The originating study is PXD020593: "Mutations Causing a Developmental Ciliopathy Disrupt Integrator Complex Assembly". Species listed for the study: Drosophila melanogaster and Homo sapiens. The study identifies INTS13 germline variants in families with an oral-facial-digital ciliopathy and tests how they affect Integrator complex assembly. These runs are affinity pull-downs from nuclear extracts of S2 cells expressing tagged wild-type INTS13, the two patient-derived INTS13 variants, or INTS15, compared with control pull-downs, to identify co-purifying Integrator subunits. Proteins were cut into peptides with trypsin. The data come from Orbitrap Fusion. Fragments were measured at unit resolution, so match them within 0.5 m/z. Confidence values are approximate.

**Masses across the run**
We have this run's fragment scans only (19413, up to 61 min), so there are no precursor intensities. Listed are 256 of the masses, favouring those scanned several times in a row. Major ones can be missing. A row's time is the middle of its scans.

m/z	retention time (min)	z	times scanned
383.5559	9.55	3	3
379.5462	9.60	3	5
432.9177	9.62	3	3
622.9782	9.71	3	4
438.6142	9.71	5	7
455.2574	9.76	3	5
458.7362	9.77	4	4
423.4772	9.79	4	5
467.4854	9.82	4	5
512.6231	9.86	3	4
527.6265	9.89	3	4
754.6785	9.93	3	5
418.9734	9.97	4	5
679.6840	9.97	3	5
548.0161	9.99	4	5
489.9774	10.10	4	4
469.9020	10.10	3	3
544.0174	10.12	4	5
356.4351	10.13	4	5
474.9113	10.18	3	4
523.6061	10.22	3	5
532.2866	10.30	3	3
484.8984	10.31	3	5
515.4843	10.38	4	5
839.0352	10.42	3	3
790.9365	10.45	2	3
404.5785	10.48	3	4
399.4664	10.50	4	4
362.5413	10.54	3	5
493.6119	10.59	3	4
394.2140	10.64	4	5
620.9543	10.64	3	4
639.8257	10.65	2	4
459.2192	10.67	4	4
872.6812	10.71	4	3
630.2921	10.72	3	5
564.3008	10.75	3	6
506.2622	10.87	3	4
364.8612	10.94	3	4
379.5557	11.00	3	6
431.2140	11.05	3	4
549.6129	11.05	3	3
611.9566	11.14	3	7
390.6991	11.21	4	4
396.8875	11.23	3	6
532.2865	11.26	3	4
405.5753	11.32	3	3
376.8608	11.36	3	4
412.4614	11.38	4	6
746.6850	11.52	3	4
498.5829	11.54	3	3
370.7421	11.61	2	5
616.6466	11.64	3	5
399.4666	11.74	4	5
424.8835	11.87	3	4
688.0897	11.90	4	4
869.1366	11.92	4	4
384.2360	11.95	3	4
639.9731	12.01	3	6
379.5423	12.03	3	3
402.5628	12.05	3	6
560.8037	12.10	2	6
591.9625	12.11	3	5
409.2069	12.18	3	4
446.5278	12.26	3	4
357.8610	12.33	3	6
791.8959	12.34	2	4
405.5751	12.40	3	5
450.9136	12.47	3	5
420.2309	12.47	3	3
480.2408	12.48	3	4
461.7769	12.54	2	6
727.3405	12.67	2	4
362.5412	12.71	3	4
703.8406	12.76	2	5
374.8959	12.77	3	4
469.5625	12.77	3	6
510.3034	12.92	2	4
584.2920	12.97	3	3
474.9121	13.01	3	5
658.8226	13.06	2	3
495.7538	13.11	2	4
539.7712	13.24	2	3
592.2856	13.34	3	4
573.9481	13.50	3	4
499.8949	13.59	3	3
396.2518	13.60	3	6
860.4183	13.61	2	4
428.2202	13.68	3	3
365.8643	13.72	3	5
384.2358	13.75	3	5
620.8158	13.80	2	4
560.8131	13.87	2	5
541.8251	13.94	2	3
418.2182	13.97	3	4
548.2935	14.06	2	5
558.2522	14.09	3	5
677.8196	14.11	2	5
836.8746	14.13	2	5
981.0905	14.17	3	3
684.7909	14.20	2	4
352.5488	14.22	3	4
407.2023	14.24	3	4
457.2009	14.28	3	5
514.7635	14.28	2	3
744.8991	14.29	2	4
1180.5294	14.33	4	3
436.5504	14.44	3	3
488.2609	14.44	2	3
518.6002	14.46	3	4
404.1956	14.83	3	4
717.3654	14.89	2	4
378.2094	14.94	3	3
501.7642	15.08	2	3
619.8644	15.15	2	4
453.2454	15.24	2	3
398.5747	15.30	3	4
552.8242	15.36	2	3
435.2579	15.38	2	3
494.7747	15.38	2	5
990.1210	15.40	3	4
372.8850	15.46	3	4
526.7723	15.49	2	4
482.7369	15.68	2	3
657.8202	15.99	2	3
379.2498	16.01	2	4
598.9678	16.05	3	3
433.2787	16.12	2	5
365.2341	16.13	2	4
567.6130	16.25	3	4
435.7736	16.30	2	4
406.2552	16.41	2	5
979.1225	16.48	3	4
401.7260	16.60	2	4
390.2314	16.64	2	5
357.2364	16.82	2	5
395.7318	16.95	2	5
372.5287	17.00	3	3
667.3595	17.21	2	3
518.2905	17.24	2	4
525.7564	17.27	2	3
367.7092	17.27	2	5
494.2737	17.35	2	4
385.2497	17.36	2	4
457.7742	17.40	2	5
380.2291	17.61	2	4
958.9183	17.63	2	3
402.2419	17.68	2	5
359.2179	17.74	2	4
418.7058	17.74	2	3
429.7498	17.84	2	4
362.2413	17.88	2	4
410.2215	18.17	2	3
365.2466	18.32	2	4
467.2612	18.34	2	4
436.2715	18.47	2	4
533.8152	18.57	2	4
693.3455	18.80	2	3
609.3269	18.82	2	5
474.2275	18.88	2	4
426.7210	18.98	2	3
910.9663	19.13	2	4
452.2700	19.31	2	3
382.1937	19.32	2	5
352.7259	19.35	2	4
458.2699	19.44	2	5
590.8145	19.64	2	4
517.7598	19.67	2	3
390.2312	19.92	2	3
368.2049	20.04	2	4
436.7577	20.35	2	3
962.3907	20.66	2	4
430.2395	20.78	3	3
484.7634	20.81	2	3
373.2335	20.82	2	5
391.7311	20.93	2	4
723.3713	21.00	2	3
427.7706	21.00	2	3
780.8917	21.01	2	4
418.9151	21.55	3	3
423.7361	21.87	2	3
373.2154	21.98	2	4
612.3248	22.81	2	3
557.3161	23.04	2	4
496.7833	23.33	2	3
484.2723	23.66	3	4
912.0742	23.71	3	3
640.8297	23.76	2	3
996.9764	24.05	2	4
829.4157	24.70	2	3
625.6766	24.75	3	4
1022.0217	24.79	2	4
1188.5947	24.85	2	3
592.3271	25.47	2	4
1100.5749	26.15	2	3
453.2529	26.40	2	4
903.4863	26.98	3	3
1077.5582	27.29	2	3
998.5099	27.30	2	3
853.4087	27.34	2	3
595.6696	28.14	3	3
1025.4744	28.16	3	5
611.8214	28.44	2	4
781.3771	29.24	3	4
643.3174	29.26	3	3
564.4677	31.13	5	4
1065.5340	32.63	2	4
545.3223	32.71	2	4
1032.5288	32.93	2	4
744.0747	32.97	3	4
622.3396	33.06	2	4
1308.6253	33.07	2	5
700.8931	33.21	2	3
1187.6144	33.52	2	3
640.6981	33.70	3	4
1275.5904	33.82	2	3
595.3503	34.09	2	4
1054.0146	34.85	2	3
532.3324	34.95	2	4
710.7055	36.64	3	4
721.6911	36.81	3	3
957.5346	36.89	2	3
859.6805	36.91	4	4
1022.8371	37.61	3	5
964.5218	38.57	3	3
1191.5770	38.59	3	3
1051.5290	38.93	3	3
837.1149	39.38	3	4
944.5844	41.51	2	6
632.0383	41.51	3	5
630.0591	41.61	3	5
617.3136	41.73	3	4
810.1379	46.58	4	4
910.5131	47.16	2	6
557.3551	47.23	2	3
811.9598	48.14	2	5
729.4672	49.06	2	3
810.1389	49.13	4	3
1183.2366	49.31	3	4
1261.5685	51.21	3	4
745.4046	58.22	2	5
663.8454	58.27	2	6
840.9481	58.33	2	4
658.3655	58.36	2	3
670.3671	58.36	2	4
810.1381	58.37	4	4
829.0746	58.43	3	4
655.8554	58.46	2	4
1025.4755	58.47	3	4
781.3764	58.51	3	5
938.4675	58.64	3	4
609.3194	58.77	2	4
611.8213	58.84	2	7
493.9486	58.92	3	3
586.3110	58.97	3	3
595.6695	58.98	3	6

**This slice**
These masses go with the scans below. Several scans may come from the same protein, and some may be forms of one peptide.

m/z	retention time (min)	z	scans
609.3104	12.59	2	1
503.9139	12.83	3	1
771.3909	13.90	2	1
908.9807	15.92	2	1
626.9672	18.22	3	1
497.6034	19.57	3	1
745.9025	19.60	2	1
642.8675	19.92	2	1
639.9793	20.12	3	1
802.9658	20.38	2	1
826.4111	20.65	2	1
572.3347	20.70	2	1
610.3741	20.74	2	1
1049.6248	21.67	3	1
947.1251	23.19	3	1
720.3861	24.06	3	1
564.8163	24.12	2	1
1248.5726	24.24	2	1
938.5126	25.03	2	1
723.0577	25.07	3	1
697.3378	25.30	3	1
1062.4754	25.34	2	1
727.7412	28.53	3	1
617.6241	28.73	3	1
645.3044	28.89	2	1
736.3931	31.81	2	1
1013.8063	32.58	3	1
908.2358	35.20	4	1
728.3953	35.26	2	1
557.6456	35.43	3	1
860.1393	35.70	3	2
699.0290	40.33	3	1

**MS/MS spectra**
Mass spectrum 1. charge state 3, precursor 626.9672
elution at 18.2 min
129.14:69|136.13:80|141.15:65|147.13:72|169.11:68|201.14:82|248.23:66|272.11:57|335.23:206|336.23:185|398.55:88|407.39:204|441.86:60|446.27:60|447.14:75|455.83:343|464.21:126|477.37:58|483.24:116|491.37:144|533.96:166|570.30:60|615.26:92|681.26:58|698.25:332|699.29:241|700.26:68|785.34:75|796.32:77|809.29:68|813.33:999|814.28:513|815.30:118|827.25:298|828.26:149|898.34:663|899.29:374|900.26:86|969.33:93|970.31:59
What each peak is:
- 147.13: y1
- 248.23: y2
- 335.23: y3
- 464.21: y4
- 698.25: y6
- 827.25: y7
- 898.34: y8
- 969.33: y9
- 533.96: y10 2+
- 483.24: b4
- 570.30: b5
- 813.33: b7
- 407.39: b7 2+
- 455.83: b8 2+
- 491.37: b9 2+
- 129.14: y1-H2O
- 446.27: y4-H2O
- 809.29: y7-H2O
- 796.32: b7-NH3
- 785.34: a7
- 136.13: immonium Y
- 814.28: b7 M+1
- 828.26: y7 M+1
- 899.29: y8 M+1
- 970.31: y9 M+1
What it could be:
- VVHFSENPAAEAYESTK [99%]
Protein: FI09619p (Mad1, Q7KND8)

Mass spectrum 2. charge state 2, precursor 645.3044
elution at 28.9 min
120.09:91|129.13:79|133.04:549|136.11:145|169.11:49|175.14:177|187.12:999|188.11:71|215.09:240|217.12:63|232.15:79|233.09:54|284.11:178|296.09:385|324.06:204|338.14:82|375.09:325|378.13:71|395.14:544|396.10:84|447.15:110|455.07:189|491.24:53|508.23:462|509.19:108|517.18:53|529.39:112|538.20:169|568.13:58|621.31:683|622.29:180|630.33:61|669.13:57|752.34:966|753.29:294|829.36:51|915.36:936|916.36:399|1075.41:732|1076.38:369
What each peak is:
- 175.14: y1
- 338.14: y2
- 395.14: y3
- 508.23: y4
- 621.31: y5
- 752.34: y6
- 915.36: y7
- 1075.41: y8
- 215.09: b2
- 375.09: b3
- 538.20: b4
- 669.13: b5
- 378.13: y3-NH3
- 491.24: y4-NH3
- 187.12: a2
- 136.11: immonium Y
- 396.10: y3 M+1
- 509.19: y4 M+1
- 622.29: y5 M+1
- 753.29: y6 M+1
- 916.36: y7 M+1
- 1076.38: y8 M+1
What it could be:
- DVC[Carbamidomethyl]YMLLGYR [99%]
Protein: FI09619p (Mad1, Q7KND8)

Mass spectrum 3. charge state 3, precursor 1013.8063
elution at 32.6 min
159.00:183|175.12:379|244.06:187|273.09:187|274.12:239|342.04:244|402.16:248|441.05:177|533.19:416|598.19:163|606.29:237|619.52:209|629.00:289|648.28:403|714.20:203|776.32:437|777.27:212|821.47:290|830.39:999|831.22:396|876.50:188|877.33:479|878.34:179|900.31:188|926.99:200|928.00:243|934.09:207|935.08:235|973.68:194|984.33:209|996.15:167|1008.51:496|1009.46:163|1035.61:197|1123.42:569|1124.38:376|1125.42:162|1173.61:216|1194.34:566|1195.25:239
What each peak is:
- 175.12: y1
- 274.12: y2
- 402.16: y3
- 533.19: y4
- 648.28: y5
- 776.32: y6
- 877.33: y7
- 1008.51: y8
- 1123.42: y9
- 1194.34: y10
- 598.19: y10 2+
- 934.09: y17 2+
- 984.33: y18 2+
- 714.20: b6
- 1173.61: b10
- 830.39: b15 2+
- 821.47: b15-H2O 2+
- 777.27: y6 M+1
- 878.34: y7 M+1
- 1009.46: y8 M+1
- 1124.38: y9 M+1
- 1195.25: y10 M+1
What it could be:
- [Gln->pyro-Glu]-QLVENFDKDTTLSNASVADMTQDMQVR [99%]
Protein: FI09619p (Mad1, Q7KND8)

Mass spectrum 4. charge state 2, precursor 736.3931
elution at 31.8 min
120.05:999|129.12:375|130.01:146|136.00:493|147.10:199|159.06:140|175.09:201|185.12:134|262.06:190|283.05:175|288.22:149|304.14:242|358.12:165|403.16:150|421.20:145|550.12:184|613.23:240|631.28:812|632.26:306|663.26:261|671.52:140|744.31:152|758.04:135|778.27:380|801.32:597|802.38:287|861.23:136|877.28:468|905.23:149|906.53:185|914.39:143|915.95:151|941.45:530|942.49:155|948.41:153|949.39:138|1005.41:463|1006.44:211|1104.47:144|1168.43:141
What each peak is:
- 175.09: y1
- 421.20: y3
- 631.28: y5
- 744.31: y6
- 801.32: y7
- 948.41: y8
- 1005.41: y9
- 1168.43: y10
- 304.14: b3
- 403.16: y3-H2O
- 613.23: y5-H2O
- 129.12: a2
- 120.05: immonium F
- 136.00: immonium Y
- 632.26: y5 M+1
- 802.38: y7 M+1
- 1006.44: y9 M+1
What it could be:
- VGFYGM[Oxidation]GLPLFVR [99%]
Protein: Sponge, isoform E (spg, Q9VAS8)

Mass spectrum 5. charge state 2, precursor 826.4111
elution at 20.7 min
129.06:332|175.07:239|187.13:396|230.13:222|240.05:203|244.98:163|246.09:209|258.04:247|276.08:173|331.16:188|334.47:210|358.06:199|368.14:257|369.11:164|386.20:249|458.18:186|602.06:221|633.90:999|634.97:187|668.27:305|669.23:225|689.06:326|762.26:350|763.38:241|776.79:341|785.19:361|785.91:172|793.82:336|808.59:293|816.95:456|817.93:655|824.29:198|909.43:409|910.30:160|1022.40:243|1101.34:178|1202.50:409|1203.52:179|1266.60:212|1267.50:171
What each peak is:
- 175.07: y1
- 276.08: y2
- 762.26: y7
- 909.43: y8
- 1022.40: y9
- 1266.60: y11
- 633.90: y11 2+
- 258.04: b2
- 386.20: b3
- 240.05: b2-H2O
- 368.14: b3-H2O
- 230.13: a2
- 358.06: a3
- 816.95: parent-H2O 2+
- 910.30: y8 M+1
- 1267.50: y11 M+1
What it could be:
- QEQPM[Oxidation]LFQGSTITR [99%]
Protein: Sponge, isoform E (spg, Q9VAS8)

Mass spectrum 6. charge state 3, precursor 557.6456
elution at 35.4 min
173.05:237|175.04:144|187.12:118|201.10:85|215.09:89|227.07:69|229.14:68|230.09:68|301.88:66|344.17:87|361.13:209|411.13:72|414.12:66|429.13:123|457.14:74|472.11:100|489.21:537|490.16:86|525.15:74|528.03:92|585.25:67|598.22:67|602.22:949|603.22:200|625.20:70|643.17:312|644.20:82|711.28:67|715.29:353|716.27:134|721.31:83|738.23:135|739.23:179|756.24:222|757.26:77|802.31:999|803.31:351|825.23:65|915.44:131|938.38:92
What each peak is:
- 175.04: y1
- 361.13: y2
- 489.21: y3
- 602.22: y4
- 715.29: y5
- 802.31: y6
- 915.44: y7
- 215.09: b2
- 457.14: b4
- 229.14: b4 2+
- 528.03: b5
- 643.17: b6
- 756.24: b7
- 472.11: y3-NH3
- 585.25: y4-NH3
- 625.20: b6-H2O
- 738.23: b7-H2O
- 739.23: b7-NH3
- 938.38: b9-H2O
- 187.12: a2
- 429.13: a4
- 490.16: y3 M+1
- 603.22: y4 M+1
- 644.20: b6 M+1
- 716.27: y5 M+1
- 757.26: b7 M+1
- 803.31: y6 M+1
What it could be:
- LTQNADLLSLLQWR [99%]
Protein: Sponge, isoform E (spg, Q9VAS8)

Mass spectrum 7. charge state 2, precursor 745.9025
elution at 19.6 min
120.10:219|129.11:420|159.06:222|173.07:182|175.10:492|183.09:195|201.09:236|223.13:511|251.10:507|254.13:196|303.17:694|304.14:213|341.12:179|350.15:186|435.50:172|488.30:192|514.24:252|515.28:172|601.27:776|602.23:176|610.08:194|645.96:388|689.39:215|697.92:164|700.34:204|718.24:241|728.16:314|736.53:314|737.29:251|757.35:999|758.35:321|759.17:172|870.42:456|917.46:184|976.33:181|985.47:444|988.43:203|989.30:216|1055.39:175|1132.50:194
What each peak is:
- 175.10: y1
- 303.17: y2
- 514.24: y4
- 601.27: y5
- 700.34: y6
- 757.35: y7
- 870.42: y8
- 985.47: y9
- 1132.50: y10
- 645.96: y12 2+
- 689.39: y13 2+
- 201.09: b2
- 183.09: b2-H2O
- 254.13: b3-H2O
- 341.12: b4-H2O
- 488.30: b5-H2O
- 173.07: a2
- 736.53: parent-H2O 2+
- 120.10: immonium F
- 602.23: y5 M+1
- 758.35: y7 M+1
What it could be:
- LSASFDLGVSPNKR [99%]
Protein: FI09619p (Mad1, Q7KND8)

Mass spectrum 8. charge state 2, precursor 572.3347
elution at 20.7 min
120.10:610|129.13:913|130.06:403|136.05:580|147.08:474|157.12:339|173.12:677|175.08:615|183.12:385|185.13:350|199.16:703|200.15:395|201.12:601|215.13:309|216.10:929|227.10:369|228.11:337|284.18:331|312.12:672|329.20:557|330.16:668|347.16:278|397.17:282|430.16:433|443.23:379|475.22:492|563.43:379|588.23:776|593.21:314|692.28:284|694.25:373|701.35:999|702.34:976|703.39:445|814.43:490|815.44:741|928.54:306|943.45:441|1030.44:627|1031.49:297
What each peak is:
- 147.08: y1
- 347.16: y3
- 475.22: y4
- 588.23: y5
- 701.35: y6
- 814.43: y7
- 943.45: y8
- 1030.44: y9
- 201.12: b2
- 330.16: b3
- 443.23: b4
- 312.12: b3-H2O
- 173.12: a2
- 563.43: parent-H2O 2+
- 1031.49: y9 M+1
What it could be:
- LSEILIQEAK [99%]
Protein: Sponge, isoform E (spg, Q9VAS8)

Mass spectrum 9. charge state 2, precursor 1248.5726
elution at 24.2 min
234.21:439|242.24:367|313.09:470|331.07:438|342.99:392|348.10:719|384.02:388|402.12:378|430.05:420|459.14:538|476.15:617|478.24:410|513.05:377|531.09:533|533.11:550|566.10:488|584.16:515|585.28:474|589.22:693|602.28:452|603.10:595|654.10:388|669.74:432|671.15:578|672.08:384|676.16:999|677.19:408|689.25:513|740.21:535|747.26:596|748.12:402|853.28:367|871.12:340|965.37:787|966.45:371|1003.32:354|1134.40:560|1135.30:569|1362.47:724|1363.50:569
What each peak is:
- 348.10: y3
- 476.15: y4
- 589.22: y5
- 676.16: y6
- 747.26: y7
- 965.37: y9
- 1362.47: y13
- 430.05: b4
- 531.09: b5
- 602.28: b6
- 689.25: b7
- 1003.32: b10
- 1134.40: b11
- 513.05: b5-H2O
- 584.16: b6-H2O
- 671.15: b7-H2O
- 402.12: a4
- 677.19: y6 M+1
- 966.45: y9 M+1
- 1363.50: y13 M+1
What it could be:
- SLNDTASSLNMPANDSMASLQNSK [99%]
Protein: FI09619p (Mad1, Q7KND8)

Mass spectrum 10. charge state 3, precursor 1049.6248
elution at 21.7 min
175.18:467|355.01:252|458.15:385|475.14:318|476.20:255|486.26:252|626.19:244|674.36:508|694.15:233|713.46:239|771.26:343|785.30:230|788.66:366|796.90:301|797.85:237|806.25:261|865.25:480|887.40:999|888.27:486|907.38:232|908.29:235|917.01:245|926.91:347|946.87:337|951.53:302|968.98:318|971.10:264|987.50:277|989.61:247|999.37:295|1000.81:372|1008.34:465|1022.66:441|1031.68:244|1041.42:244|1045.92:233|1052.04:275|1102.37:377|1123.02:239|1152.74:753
What each peak is: -
What it could be: unknown

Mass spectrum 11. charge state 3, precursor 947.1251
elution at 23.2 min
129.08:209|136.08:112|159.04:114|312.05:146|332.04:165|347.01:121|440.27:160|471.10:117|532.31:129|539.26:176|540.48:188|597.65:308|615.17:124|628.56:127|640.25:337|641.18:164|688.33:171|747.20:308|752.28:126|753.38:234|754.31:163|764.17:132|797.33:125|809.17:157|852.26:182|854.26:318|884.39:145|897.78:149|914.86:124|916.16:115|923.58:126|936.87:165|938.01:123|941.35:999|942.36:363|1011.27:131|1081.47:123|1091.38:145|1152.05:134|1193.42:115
What each peak is:
- 312.05: y2
- 440.27: y3
- 539.26: y4
- 640.25: y5
- 753.38: y6
- 854.26: y7
- 471.10: y8 2+
- 852.26: b7
- 1193.42: b10
- 597.65: b10 2+
- 797.33: b14-H2O 2+
- 884.39: b16-H2O 2+
- 1091.38: b20-H2O 2+
- 641.18: y5 M+1
What it could be:
- ELNHMNLNNLSEDSSSISTITVQHR [99%]
Protein: Sponge, isoform E (spg, Q9VAS8)

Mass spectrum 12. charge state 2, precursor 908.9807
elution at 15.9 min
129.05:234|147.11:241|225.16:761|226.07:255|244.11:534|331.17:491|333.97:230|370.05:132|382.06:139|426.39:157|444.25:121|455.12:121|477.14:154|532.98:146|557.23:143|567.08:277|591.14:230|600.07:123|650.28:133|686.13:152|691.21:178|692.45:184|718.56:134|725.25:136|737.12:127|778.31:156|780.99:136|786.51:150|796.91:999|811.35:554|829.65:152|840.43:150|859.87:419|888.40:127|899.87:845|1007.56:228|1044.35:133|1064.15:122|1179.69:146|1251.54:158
What each peak is:
- 147.11: y1
- 244.11: y2
- 331.17: y3
- 444.25: y4
- 557.23: y5
- 796.91: y16 2+
- 840.43: y17 2+
- 225.16: b2
- 567.08: b6
- 778.31: b8
- 129.05: y1-H2O
- 899.87: parent-H2O 2+
What it could be:
- HSPGSTPNSQAPVLISPK [99%]
Protein: Hat-trick, isoform D (htk, Q9VWP5)

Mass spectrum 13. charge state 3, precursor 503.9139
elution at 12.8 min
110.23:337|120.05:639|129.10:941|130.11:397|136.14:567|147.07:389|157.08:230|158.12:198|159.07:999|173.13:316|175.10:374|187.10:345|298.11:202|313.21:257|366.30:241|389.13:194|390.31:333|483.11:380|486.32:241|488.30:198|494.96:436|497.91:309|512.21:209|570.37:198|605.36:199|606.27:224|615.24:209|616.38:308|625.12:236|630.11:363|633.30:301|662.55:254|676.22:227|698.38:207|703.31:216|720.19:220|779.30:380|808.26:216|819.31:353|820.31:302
What each peak is:
- 147.07: y1
- 389.13: y3
- 488.30: y4
- 625.12: y5
- 313.21: y5 2+
- 779.30: y7
- 390.31: y7 2+
- 298.11: b2
- 483.11: b4
- 630.11: b5
- 366.30: b6 2+
- 512.21: b9 2+
- 497.91: parent-H2O 3+
- 120.05: immonium F
What it could be:
- HC[Carbamidomethyl]QGFTPGHVLEK [99%]
Protein: PCI domain-containing protein 2 homolog (PCID2, Q9VTL1)

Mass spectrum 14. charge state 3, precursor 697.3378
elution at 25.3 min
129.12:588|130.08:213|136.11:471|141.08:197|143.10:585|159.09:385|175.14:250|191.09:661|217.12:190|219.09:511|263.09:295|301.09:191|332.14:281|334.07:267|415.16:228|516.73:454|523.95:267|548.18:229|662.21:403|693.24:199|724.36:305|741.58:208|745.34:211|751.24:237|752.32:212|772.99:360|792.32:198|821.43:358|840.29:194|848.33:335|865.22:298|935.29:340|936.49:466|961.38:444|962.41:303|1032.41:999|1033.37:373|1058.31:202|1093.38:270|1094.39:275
What each peak is:
- 175.14: y1
- 548.18: y4
- 662.21: y5
- 848.33: y6
- 935.29: y7
- 1032.41: y8
- 516.73: y8 2+
- 741.58: y12 2+
- 936.49: y15 2+
- 219.09: b2
- 332.14: b3
- 745.34: b6
- 1058.31: b9
- 191.09: a2
- 136.11: immonium Y
- 159.09: immonium W
- 1033.37: y8 M+1
What it could be:
- SMILYHQNAPSWNEMLR [99%]
Protein: Sponge, isoform E (spg, Q9VAS8)

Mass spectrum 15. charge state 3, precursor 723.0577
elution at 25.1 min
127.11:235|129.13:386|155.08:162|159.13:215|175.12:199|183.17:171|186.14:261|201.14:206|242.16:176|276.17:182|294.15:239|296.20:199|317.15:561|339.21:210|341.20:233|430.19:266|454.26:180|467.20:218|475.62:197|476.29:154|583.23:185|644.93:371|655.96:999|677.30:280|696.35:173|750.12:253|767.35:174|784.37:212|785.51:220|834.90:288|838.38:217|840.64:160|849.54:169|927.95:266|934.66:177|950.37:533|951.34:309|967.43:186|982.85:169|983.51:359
What each peak is:
- 950.37: y10
- 644.93: y13 2+
- 750.12: y15 2+
- 785.51: y16 2+
- 849.54: y17 2+
- 934.66: y19 2+
- 983.51: y20 2+
- 655.96: y20 3+
- 129.13: y1-H2O
- 186.14: y2-H2O
- 840.64: y17-H2O 2+
- 339.21: b4-H2O
- 175.12: a2
- 951.34: y10 M+1
What it could be:
- AMPGIQAPIPLKPAEGSSFAGK [90%]
Protein: Hat-trick, isoform D (htk, Q9VWP5)

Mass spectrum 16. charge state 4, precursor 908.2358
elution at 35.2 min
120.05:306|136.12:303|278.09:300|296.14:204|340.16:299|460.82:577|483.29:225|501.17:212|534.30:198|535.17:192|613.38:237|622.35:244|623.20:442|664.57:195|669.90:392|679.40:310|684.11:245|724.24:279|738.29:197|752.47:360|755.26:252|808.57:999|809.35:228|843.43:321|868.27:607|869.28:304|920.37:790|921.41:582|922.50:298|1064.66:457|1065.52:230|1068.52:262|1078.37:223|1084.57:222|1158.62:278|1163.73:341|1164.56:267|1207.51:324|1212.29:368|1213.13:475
What each peak is:
- 623.20: y5
- 724.24: y6
- 920.37: y8
- 460.82: y8 2+
- 534.30: y9 2+
- 1064.66: y19 2+
- 1163.73: y21 2+
- 1212.29: y22 2+
- 808.57: y22 3+
- 684.11: b7
- 868.27: b9
- 483.29: b10 2+
- 1078.37: b11
- 1207.51: b12
- 120.05: immonium F
- 869.28: b9 M+1
- 921.41: y8 M+1
What it could be:
- IPGMPGMIAPLEPPTPILSHPESSLFPVTPLTHR [90%]
Protein: Misexpression suppressor of ras 4, isoform A (MESR4, A1ZAV3)

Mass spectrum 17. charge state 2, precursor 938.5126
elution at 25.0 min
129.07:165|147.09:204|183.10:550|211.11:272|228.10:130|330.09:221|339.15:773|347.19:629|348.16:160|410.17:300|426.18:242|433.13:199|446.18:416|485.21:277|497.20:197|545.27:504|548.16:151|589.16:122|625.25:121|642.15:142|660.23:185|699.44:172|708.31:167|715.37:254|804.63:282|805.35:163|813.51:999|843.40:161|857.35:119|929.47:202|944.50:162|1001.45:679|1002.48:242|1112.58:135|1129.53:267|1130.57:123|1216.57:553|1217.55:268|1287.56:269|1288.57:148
What each peak is:
- 147.09: y1
- 347.19: y3
- 446.18: y4
- 545.27: y5
- 715.37: y7
- 843.40: y8
- 944.50: y9
- 1001.45: y10
- 1129.53: y11
- 1216.57: y12
- 1287.56: y13
- 708.31: y14 2+
- 813.51: y16 2+
- 589.16: b5
- 660.23: b6
- 129.07: y1-H2O
- 1112.58: y11-NH3
- 699.44: y14-H2O 2+
- 642.15: b6-H2O
- 857.35: b8-H2O
- 433.13: a4
- 330.09: b3-H2O or y3-NH3
- 929.47: parent-H2O 2+
- 1002.48: y10 M+1
- 1130.57: y11 M+1
- 1217.55: y12 M+1
- 1288.57: y13 M+1
What it could be:
- YSPIQASQGTQGIVVSLK [99%]
Protein: Sponge, isoform E (spg, Q9VAS8)

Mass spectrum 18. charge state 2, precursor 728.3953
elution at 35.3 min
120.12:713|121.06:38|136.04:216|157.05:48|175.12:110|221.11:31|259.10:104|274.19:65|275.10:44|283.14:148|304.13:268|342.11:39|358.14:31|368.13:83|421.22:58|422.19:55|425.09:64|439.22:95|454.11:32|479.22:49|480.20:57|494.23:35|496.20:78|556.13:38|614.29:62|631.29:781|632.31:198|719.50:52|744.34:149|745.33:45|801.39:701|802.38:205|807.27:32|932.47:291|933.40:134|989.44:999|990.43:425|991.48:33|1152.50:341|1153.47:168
Relative to scan 4, the neutral mass is about 16.00 Da lighter. The peaks in common include that scan's b3, y1, y3, y5, y6 and y7. Shifted by that mass: that scan's y8 to 932.47, y9 to 989.44, y10 to 1152.50.
What each peak is:
- 175.12: y1
- 274.19: y2
- 421.22: y3
- 631.29: y5
- 744.34: y6
- 801.39: y7
- 932.47: y8
- 989.44: y9
- 1152.50: y10
- 304.13: b3
- 614.29: y5-NH3
- 807.27: b8-H2O
- 439.22: a4
- 496.20: a5
- 719.50: parent-H2O 2+
- 120.12: immonium F
- 136.04: immonium Y
- 632.31: y5 M+1
- 745.33: y6 M+1
- 802.38: y7 M+1
- 933.40: y8 M+1
- 990.43: y9 M+1
- 1153.47: y10 M+1
What it could be:
- VGFYGMGLPLFVR [99%]
Protein: Sponge, isoform E (spg, Q9VAS8)

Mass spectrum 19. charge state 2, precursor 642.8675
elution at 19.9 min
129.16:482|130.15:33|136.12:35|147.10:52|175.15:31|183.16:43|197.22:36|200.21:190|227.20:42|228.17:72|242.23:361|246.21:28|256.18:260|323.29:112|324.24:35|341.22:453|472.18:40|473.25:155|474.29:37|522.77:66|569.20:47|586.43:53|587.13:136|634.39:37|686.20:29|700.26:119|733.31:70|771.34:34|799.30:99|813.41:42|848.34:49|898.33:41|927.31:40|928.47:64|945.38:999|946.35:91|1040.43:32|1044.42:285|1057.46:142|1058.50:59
What each peak is:
- 175.15: y1
- 473.25: y4
- 586.43: y5
- 700.26: y6
- 813.41: y7
- 928.47: y8
- 1057.46: y9
- 228.17: b2
- 472.18: b4
- 569.20: y5-NH3
- 1040.43: y9-NH3
- 200.21: a2
- 474.29: y4 M+1
- 1058.50: y9 M+1
What it could be:
- NIEDLNIGLKR [99%]
Protein: FI09619p (Mad1, Q7KND8)

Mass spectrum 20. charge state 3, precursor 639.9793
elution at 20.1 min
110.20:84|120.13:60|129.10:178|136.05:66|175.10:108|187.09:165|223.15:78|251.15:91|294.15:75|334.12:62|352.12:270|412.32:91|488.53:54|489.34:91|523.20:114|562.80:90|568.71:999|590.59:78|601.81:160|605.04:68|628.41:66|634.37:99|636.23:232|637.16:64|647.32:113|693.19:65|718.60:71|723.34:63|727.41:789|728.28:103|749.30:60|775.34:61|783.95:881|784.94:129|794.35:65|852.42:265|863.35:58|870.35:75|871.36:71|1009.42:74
What each peak is:
- 175.10: y1
- 412.32: y6 2+
- 647.32: y10 2+
- 727.41: y11 2+
- 783.95: y12 2+
- 523.20: y12 3+
- 568.71: y13 3+
- 601.81: y14 3+
- 352.12: b3
- 605.04: b10 2+
- 794.35: b13 2+
- 562.80: y13-H2O 3+
- 334.12: b3-H2O
- 863.35: b14-H2O 2+
- 187.09: a2
- 852.42: b7 or y13 2+
- 634.37: parent-H2O 3+
- 110.20: immonium H
- 136.05: immonium Y
What it could be:
- DVHLC[Carbamidomethyl]INNELSEYRR [99%]
Protein: FI09619p (Mad1, Q7KND8)

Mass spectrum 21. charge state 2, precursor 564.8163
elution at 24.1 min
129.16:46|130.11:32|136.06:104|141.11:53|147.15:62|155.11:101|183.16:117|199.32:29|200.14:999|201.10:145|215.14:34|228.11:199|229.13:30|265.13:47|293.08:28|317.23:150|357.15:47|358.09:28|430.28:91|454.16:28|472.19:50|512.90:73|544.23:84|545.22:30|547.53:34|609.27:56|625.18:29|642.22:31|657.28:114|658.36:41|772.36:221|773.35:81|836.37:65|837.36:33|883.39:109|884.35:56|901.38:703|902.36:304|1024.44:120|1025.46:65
Compared with scan 19, the neutral mass is about 156.10 Da lighter. Recurring here: that scan's b2 and b4. Moved by the same mass: scan 19's y4 to 317.23 (y3 here), y5 to 430.28 (y4 here), y6 to 544.23 (y5 here), y7 to 657.28 (y6 here), y8 to 772.36 (y7 here).
What each peak is:
- 147.15: y1
- 317.23: y3
- 430.28: y4
- 544.23: y5
- 657.28: y6
- 772.36: y7
- 901.38: y8
- 228.11: b2
- 357.15: b3
- 472.19: b4
- 129.16: y1-H2O
- 883.39: y8-H2O
- 454.16: b4-H2O
- 200.14: a2
- 545.22: y5 M+1
- 658.36: y6 M+1
- 773.35: y7 M+1
- 902.36: y8 M+1
What it could be:
- NIEDLNIGLK [99%]
Protein: FI09619p (Mad1, Q7KND8)

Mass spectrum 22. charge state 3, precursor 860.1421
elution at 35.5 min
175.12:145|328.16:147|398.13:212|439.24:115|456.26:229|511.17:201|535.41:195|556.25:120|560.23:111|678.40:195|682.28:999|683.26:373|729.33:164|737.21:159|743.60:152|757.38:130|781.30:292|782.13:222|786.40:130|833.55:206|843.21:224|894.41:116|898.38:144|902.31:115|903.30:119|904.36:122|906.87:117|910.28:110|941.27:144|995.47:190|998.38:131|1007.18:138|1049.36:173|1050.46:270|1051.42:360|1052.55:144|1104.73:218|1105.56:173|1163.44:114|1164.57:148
What each peak is:
- 175.12: y1
- 456.26: y4
- 682.28: y6
- 781.30: y7
- 894.41: y8
- 995.47: y9
- 1164.57: y21 2+
- 398.13: b3
- 511.17: b4
- 941.27: b8
- 998.38: b9
- 678.40: b12 2+
- 843.21: b15 2+
- 683.26: y6 M+1
What it could be:
- LHFIPSM[Oxidation]VGPFLEVTLVPEPALR [99%]
Protein: Sponge, isoform E (spg, Q9VAS8)

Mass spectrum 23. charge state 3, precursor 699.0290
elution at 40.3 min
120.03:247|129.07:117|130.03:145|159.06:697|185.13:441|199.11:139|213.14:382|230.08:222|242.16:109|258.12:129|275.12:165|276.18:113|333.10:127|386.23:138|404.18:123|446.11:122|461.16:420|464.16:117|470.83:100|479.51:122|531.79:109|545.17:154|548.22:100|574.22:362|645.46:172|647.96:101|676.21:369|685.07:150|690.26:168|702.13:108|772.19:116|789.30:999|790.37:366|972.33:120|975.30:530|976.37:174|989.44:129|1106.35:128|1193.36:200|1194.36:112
What each peak is:
- 275.12: y2
- 404.18: y3
- 461.16: y4
- 574.22: y5
- 975.30: y8
- 1106.35: y9
- 1193.36: y10
- 213.14: b2
- 548.22: b5
- 676.21: b6
- 989.44: b9
- 130.03: y1-NH3
- 185.13: a2
- 545.17: y9-NH3 2+ or y9-H2O 2+
- 772.19: y7-NH3 or b7-NH3
- 789.30: y7 or b7
- 120.03: immonium F
- 159.06: immonium W
- 976.37: y8 M+1
- 1194.36: y10 M+1
What it could be:
- VLMGFQILSMWSQLGEQK [99%]
Protein: Sponge, isoform E (spg, Q9VAS8)

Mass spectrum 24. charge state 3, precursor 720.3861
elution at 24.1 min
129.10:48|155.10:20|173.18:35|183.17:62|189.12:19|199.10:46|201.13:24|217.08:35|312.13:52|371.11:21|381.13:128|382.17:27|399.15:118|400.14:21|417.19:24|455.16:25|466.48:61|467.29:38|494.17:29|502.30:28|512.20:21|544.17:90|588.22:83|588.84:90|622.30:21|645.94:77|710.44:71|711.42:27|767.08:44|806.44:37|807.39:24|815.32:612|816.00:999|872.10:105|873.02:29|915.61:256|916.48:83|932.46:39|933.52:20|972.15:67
What each peak is:
- 932.46: y8
- 588.84: y11 2+
- 645.94: y12 2+
- 710.44: y13 2+
- 767.08: y14 2+
- 815.32: y15 2+
- 544.17: y15 3+
- 872.10: y16 2+
- 972.15: y18 2+
- 217.08: b2
- 417.19: b4
- 622.30: y5-NH3
- 806.44: y15-H2O 2+
- 199.10: b2-H2O
- 312.13: b3-H2O
- 399.15: b4-H2O
- 512.20: b5-H2O
- 189.12: a2
- 915.61: y17 2+ or y8-NH3
- 400.14: b4-H2O M+1
- 933.52: y8 M+1
What it could be:
- ESLSIPLEDTAAPPVPNRPR [99%]
Protein: Sponge, isoform E (spg, Q9VAS8)

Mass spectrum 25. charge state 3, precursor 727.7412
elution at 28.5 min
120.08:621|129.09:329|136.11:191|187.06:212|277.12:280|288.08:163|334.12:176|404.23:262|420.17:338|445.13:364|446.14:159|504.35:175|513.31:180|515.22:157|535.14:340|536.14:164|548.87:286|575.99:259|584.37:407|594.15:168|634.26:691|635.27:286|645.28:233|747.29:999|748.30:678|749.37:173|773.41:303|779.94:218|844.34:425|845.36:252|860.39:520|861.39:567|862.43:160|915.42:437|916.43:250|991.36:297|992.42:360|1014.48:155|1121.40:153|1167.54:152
What each peak is:
- 404.23: y4
- 645.28: y6
- 773.41: y7
- 844.34: y8
- 915.42: y9
- 1014.48: y10
- 513.31: b10 2+
- 548.87: b11 2+
- 1167.54: b12
- 584.37: b12 2+
- 634.26: b13 2+
- 129.09: y1-H2O
- 187.06: y2-NH3
- 515.22: y5-NH3
- 845.36: y8 M+1
- 916.43: y9 M+1
What it could be:
- KPLPMSAQTAAAVAAQLQSLGK [90%]
Protein: Hat-trick, isoform D (htk, Q9VWP5)

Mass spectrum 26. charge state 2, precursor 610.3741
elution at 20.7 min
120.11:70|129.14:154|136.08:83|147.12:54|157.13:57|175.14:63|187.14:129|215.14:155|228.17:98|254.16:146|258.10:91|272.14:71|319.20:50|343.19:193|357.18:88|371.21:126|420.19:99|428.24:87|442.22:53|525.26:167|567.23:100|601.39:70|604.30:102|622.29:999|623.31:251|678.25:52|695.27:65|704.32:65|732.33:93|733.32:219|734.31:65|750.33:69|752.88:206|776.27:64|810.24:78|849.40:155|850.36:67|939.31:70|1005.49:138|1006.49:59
What each peak is:
- 147.12: y1
- 428.24: y4
- 525.26: y5
- 622.29: y6
- 750.33: y7
- 849.40: y8
- 1005.49: y10
- 215.14: b2
- 272.14: b3
- 371.21: b4
- 695.27: b7
- 129.14: y1-H2O
- 604.30: y6-H2O
- 733.32: y7-NH3
- 254.16: b3-H2O
- 678.25: b7-NH3
- 187.14: a2
- 343.19: a4
- 442.22: a5
- 601.39: parent-H2O 2+
- 623.31: y6 M+1
- 734.31: y7-NH3 M+1
- 850.36: y8 M+1
- 1006.49: y10 M+1
What it could be:
- LTGVVQPPPLAK [99%]
Protein: Hat-trick, isoform D (htk, Q9VWP5)

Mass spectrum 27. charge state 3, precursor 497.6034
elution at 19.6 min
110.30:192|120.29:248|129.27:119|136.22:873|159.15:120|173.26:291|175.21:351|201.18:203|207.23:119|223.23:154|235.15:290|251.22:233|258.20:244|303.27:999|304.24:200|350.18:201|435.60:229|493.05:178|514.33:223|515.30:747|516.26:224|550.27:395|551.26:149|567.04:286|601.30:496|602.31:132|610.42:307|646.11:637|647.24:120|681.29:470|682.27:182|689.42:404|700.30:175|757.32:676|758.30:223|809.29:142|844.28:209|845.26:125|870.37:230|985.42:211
The same neutral mass as scan 7, at another charge and at about the same time. Recurring here: scan 7's y4, y5, y6, y7, y8, y9, y12 2+ and y13 2+.
What each peak is:
- 175.21: y1
- 303.27: y2
- 514.33: y4
- 601.30: y5
- 700.30: y6
- 757.32: y7
- 870.37: y8
- 435.60: y8 2+
- 985.42: y9
- 567.04: y10 2+
- 610.42: y11 2+
- 646.11: y12 2+
- 689.42: y13 2+
- 201.18: b2
- 173.26: a2
- 120.29: immonium F
- 602.31: y5 M+1
- 758.30: y7 M+1
What it could be:
- LSASFDLGVSPNKR [99%]
Protein: FI09619p (Mad1, Q7KND8)

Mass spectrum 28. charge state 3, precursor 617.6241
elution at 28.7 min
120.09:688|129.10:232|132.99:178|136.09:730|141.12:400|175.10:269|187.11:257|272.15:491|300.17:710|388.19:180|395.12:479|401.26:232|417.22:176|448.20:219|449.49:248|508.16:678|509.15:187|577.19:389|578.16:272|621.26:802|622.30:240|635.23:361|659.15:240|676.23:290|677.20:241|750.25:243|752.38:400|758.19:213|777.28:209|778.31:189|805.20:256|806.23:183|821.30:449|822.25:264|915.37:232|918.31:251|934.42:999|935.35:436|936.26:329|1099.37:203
Compared with scan 2, this peptide measures about 561.26 Da heavier. Shared peaks include that scan's y1, y3, y4, y5, y6 and y7. Shifted by that mass: scan 2's b4 to 1099.37 (b8 here).
What each peak is:
- 175.10: y1
- 395.12: y3
- 508.16: y4
- 621.26: y5
- 752.38: y6
- 915.37: y7
- 1099.37: b8
- 659.15: b5-H2O
- 758.19: b6-H2O
- 918.31: b7-H2O
- 120.09: immonium F
- 136.09: immonium Y
- 509.15: y4 M+1
- 622.30: y5 M+1
What it could be:
- EEFRDVC[Carbamidomethyl]YMLLGYR [99%]
Protein: FI09619p (Mad1, Q7KND8)

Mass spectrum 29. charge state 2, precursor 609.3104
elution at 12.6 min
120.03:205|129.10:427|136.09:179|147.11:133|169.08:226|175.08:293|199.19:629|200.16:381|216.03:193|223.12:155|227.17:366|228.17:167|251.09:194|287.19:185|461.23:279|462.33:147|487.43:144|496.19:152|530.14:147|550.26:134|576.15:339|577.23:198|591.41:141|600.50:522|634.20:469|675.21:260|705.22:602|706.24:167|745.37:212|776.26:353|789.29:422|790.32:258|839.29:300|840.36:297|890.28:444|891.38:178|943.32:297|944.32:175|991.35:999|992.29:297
What each peak is:
- 175.08: y1
- 634.20: y5
- 705.22: y6
- 776.26: y7
- 890.28: y8
- 991.35: y9
- 227.17: b2
- 530.14: y4-NH3
- 199.19: a2
- 496.19: b5-NH3 or y9 2+
- 600.50: parent-H2O 2+
- 706.24: y6 M+1
- 891.38: y8 M+1
- 992.29: y9 M+1
What it could be:
- LLTNAASNEER [99%]
Protein: Hat-trick, isoform D (htk, Q9VWP5)

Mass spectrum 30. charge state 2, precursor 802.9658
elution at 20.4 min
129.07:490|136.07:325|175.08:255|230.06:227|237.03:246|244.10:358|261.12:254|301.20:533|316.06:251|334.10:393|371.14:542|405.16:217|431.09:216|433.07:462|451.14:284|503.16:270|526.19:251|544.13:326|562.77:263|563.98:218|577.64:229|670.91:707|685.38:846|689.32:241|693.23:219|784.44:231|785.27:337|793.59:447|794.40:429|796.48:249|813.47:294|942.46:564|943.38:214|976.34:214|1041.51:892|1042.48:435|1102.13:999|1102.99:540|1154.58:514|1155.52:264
What each peak is:
- 261.12: y3
- 685.38: y7
- 813.47: y8
- 942.46: y9
- 1041.51: y10
- 1154.58: y11
- 577.64: y11 2+
- 670.91: y13 2+
- 451.14: b4
- 129.07: y1-H2O
- 244.10: y3-NH3
- 796.48: y8-NH3
- 334.10: b3-H2O
- 433.07: b4-H2O
- 237.03: a2
- 793.59: parent-H2O 2+
- 943.38: y9 M+1
- 1042.48: y10 M+1
- 1155.52: y11 M+1
What it could be:
- YTSVIVEKPLTIGGK [99%]
Protein: Hat-trick, isoform D (htk, Q9VWP5)

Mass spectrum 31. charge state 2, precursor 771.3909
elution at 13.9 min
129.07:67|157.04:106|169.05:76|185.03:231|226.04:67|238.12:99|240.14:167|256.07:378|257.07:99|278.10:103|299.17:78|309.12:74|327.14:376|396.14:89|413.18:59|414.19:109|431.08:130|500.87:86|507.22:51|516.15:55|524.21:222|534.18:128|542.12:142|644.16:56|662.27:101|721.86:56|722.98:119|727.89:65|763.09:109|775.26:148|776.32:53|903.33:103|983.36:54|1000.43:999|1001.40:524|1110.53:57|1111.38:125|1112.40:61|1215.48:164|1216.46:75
What each peak is:
- 278.10: y2
- 534.18: y4
- 662.27: y5
- 775.26: y6
- 903.33: y7
- 1000.43: y8
- 500.87: y8 2+
- 1215.48: y10
- 727.89: y13 2+
- 185.03: b2
- 256.07: b3
- 327.14: b4
- 414.19: b5
- 542.12: b6
- 129.07: y1-H2O
- 516.15: y4-H2O
- 983.36: y8-NH3
- 1110.53: y9-H2O
- 238.12: b3-H2O
- 309.12: b4-H2O
- 396.14: b5-H2O
- 524.21: b6-H2O
- 157.04: a2
- 299.17: a4
- 763.09: parent-NH3 2+
- 776.32: y6 M+1
- 1001.40: y8 M+1
- 1216.46: y10 M+1
What it could be:
- SPAASQPQLQQQMK [99%]
Protein: Hat-trick, isoform D (htk, Q9VWP5)

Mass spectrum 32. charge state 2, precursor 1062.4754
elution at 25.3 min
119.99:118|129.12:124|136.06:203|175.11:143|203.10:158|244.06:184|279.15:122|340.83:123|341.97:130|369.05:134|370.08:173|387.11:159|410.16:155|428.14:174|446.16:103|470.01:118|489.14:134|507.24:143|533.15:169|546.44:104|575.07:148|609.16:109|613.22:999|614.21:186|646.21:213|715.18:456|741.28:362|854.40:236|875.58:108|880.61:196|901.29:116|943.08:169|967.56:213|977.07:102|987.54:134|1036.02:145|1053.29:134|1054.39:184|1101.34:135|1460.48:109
What each peak is:
- 175.11: y1
- 489.14: y3
- 715.18: y5
- 987.54: y8
- 1101.34: y9
- 1460.48: y12
- 446.16: b4
- 340.83: b3-H2O
- 341.97: b3-NH3
- 428.14: b4-H2O
- 575.07: b5-H2O
- 646.21: b6-H2O
- 203.10: a2
- 1053.29: parent-H2O 2+
- 119.99: immonium F
What it could be:
- ETQSFAPFDNSGQPEWQR [90%]
Protein: Sponge, isoform E (spg, Q9VAS8)

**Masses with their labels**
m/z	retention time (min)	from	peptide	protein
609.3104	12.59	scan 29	LLTNAASNEER	htk
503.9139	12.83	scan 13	HC[Carbamidomethyl]QGFTPGHVLEK	PCID2
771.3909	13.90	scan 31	SPAASQPQLQQQMK	htk
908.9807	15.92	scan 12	HSPGSTPNSQAPVLISPK	htk
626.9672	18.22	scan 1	VVHFSENPAAEAYESTK	Mad1
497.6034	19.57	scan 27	LSASFDLGVSPNKR	Mad1
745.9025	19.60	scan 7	LSASFDLGVSPNKR	Mad1
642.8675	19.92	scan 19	NIEDLNIGLKR	Mad1
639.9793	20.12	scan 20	DVHLC[Carbamidomethyl]INNELSEYRR	Mad1
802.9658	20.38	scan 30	YTSVIVEKPLTIGGK	htk
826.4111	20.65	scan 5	QEQPM[Oxidation]LFQGSTITR	spg
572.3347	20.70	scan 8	LSEILIQEAK	spg
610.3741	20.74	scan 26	LTGVVQPPPLAK	htk
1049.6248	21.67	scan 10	unassigned	-
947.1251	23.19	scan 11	ELNHMNLNNLSEDSSSISTITVQHR	spg
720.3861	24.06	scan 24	ESLSIPLEDTAAPPVPNRPR	spg
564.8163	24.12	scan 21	NIEDLNIGLK	Mad1
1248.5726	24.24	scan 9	SLNDTASSLNMPANDSMASLQNSK	Mad1
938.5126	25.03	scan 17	YSPIQASQGTQGIVVSLK	spg
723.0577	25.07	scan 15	AMPGIQAPIPLKPAEGSSFAGK	htk
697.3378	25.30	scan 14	SMILYHQNAPSWNEMLR	spg
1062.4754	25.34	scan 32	ETQSFAPFDNSGQPEWQR	spg
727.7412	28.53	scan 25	KPLPMSAQTAAAVAAQLQSLGK	htk
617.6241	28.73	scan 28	EEFRDVC[Carbamidomethyl]YMLLGYR	Mad1
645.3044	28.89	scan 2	DVC[Carbamidomethyl]YMLLGYR	Mad1
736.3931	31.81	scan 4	VGFYGM[Oxidation]GLPLFVR	spg
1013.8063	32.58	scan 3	[Gln->pyro-Glu]-QLVENFDKDTTLSNASVADMTQDMQVR	Mad1
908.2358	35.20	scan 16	IPGMPGMIAPLEPPTPILSHPESSLFPVTPLTHR	MESR4
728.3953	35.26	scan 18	VGFYGMGLPLFVR	spg
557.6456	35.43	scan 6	LTQNADLLSLLQWR	spg
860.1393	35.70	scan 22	LHFIPSM[Oxidation]VGPFLEVTLVPEPALR	spg
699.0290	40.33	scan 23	VLMGFQILSMWSQLGEQK	spg

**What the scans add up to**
- Scans 1, 2, 3, 7, 9, 19, 20, 21, 27 and 28: 9 peptides of FI09619p (Mad1, Q7KND8). These scans cover residues 32-45, 55-78, 184-198, 408-418, 442-468, 553-569 and 639-652 of its 730 residues.
- Scans 4, 5, 6, 8, 11, 14, 17, 18, 22, 23, 24 and 32: 11 peptides of Sponge, isoform E (spg, Q9VAS8). These scans cover residues 360-377, 388-401, 470-486, 594-607, 1058-1098, 1253-1270, 1312-1321, 1339-1351, 1685-1704 and 1828-1852 of its 2187 residues.
- Scans 12, 15, 25, 26, 29, 30 and 31: 7 peptides of Hat-trick, isoform D (htk, Q9VWP5). These scans cover residues 889-902, 1043-1053, 1198-1212, 1968-2001, 2052-2069 and 2309-2330 of its 2486 residues.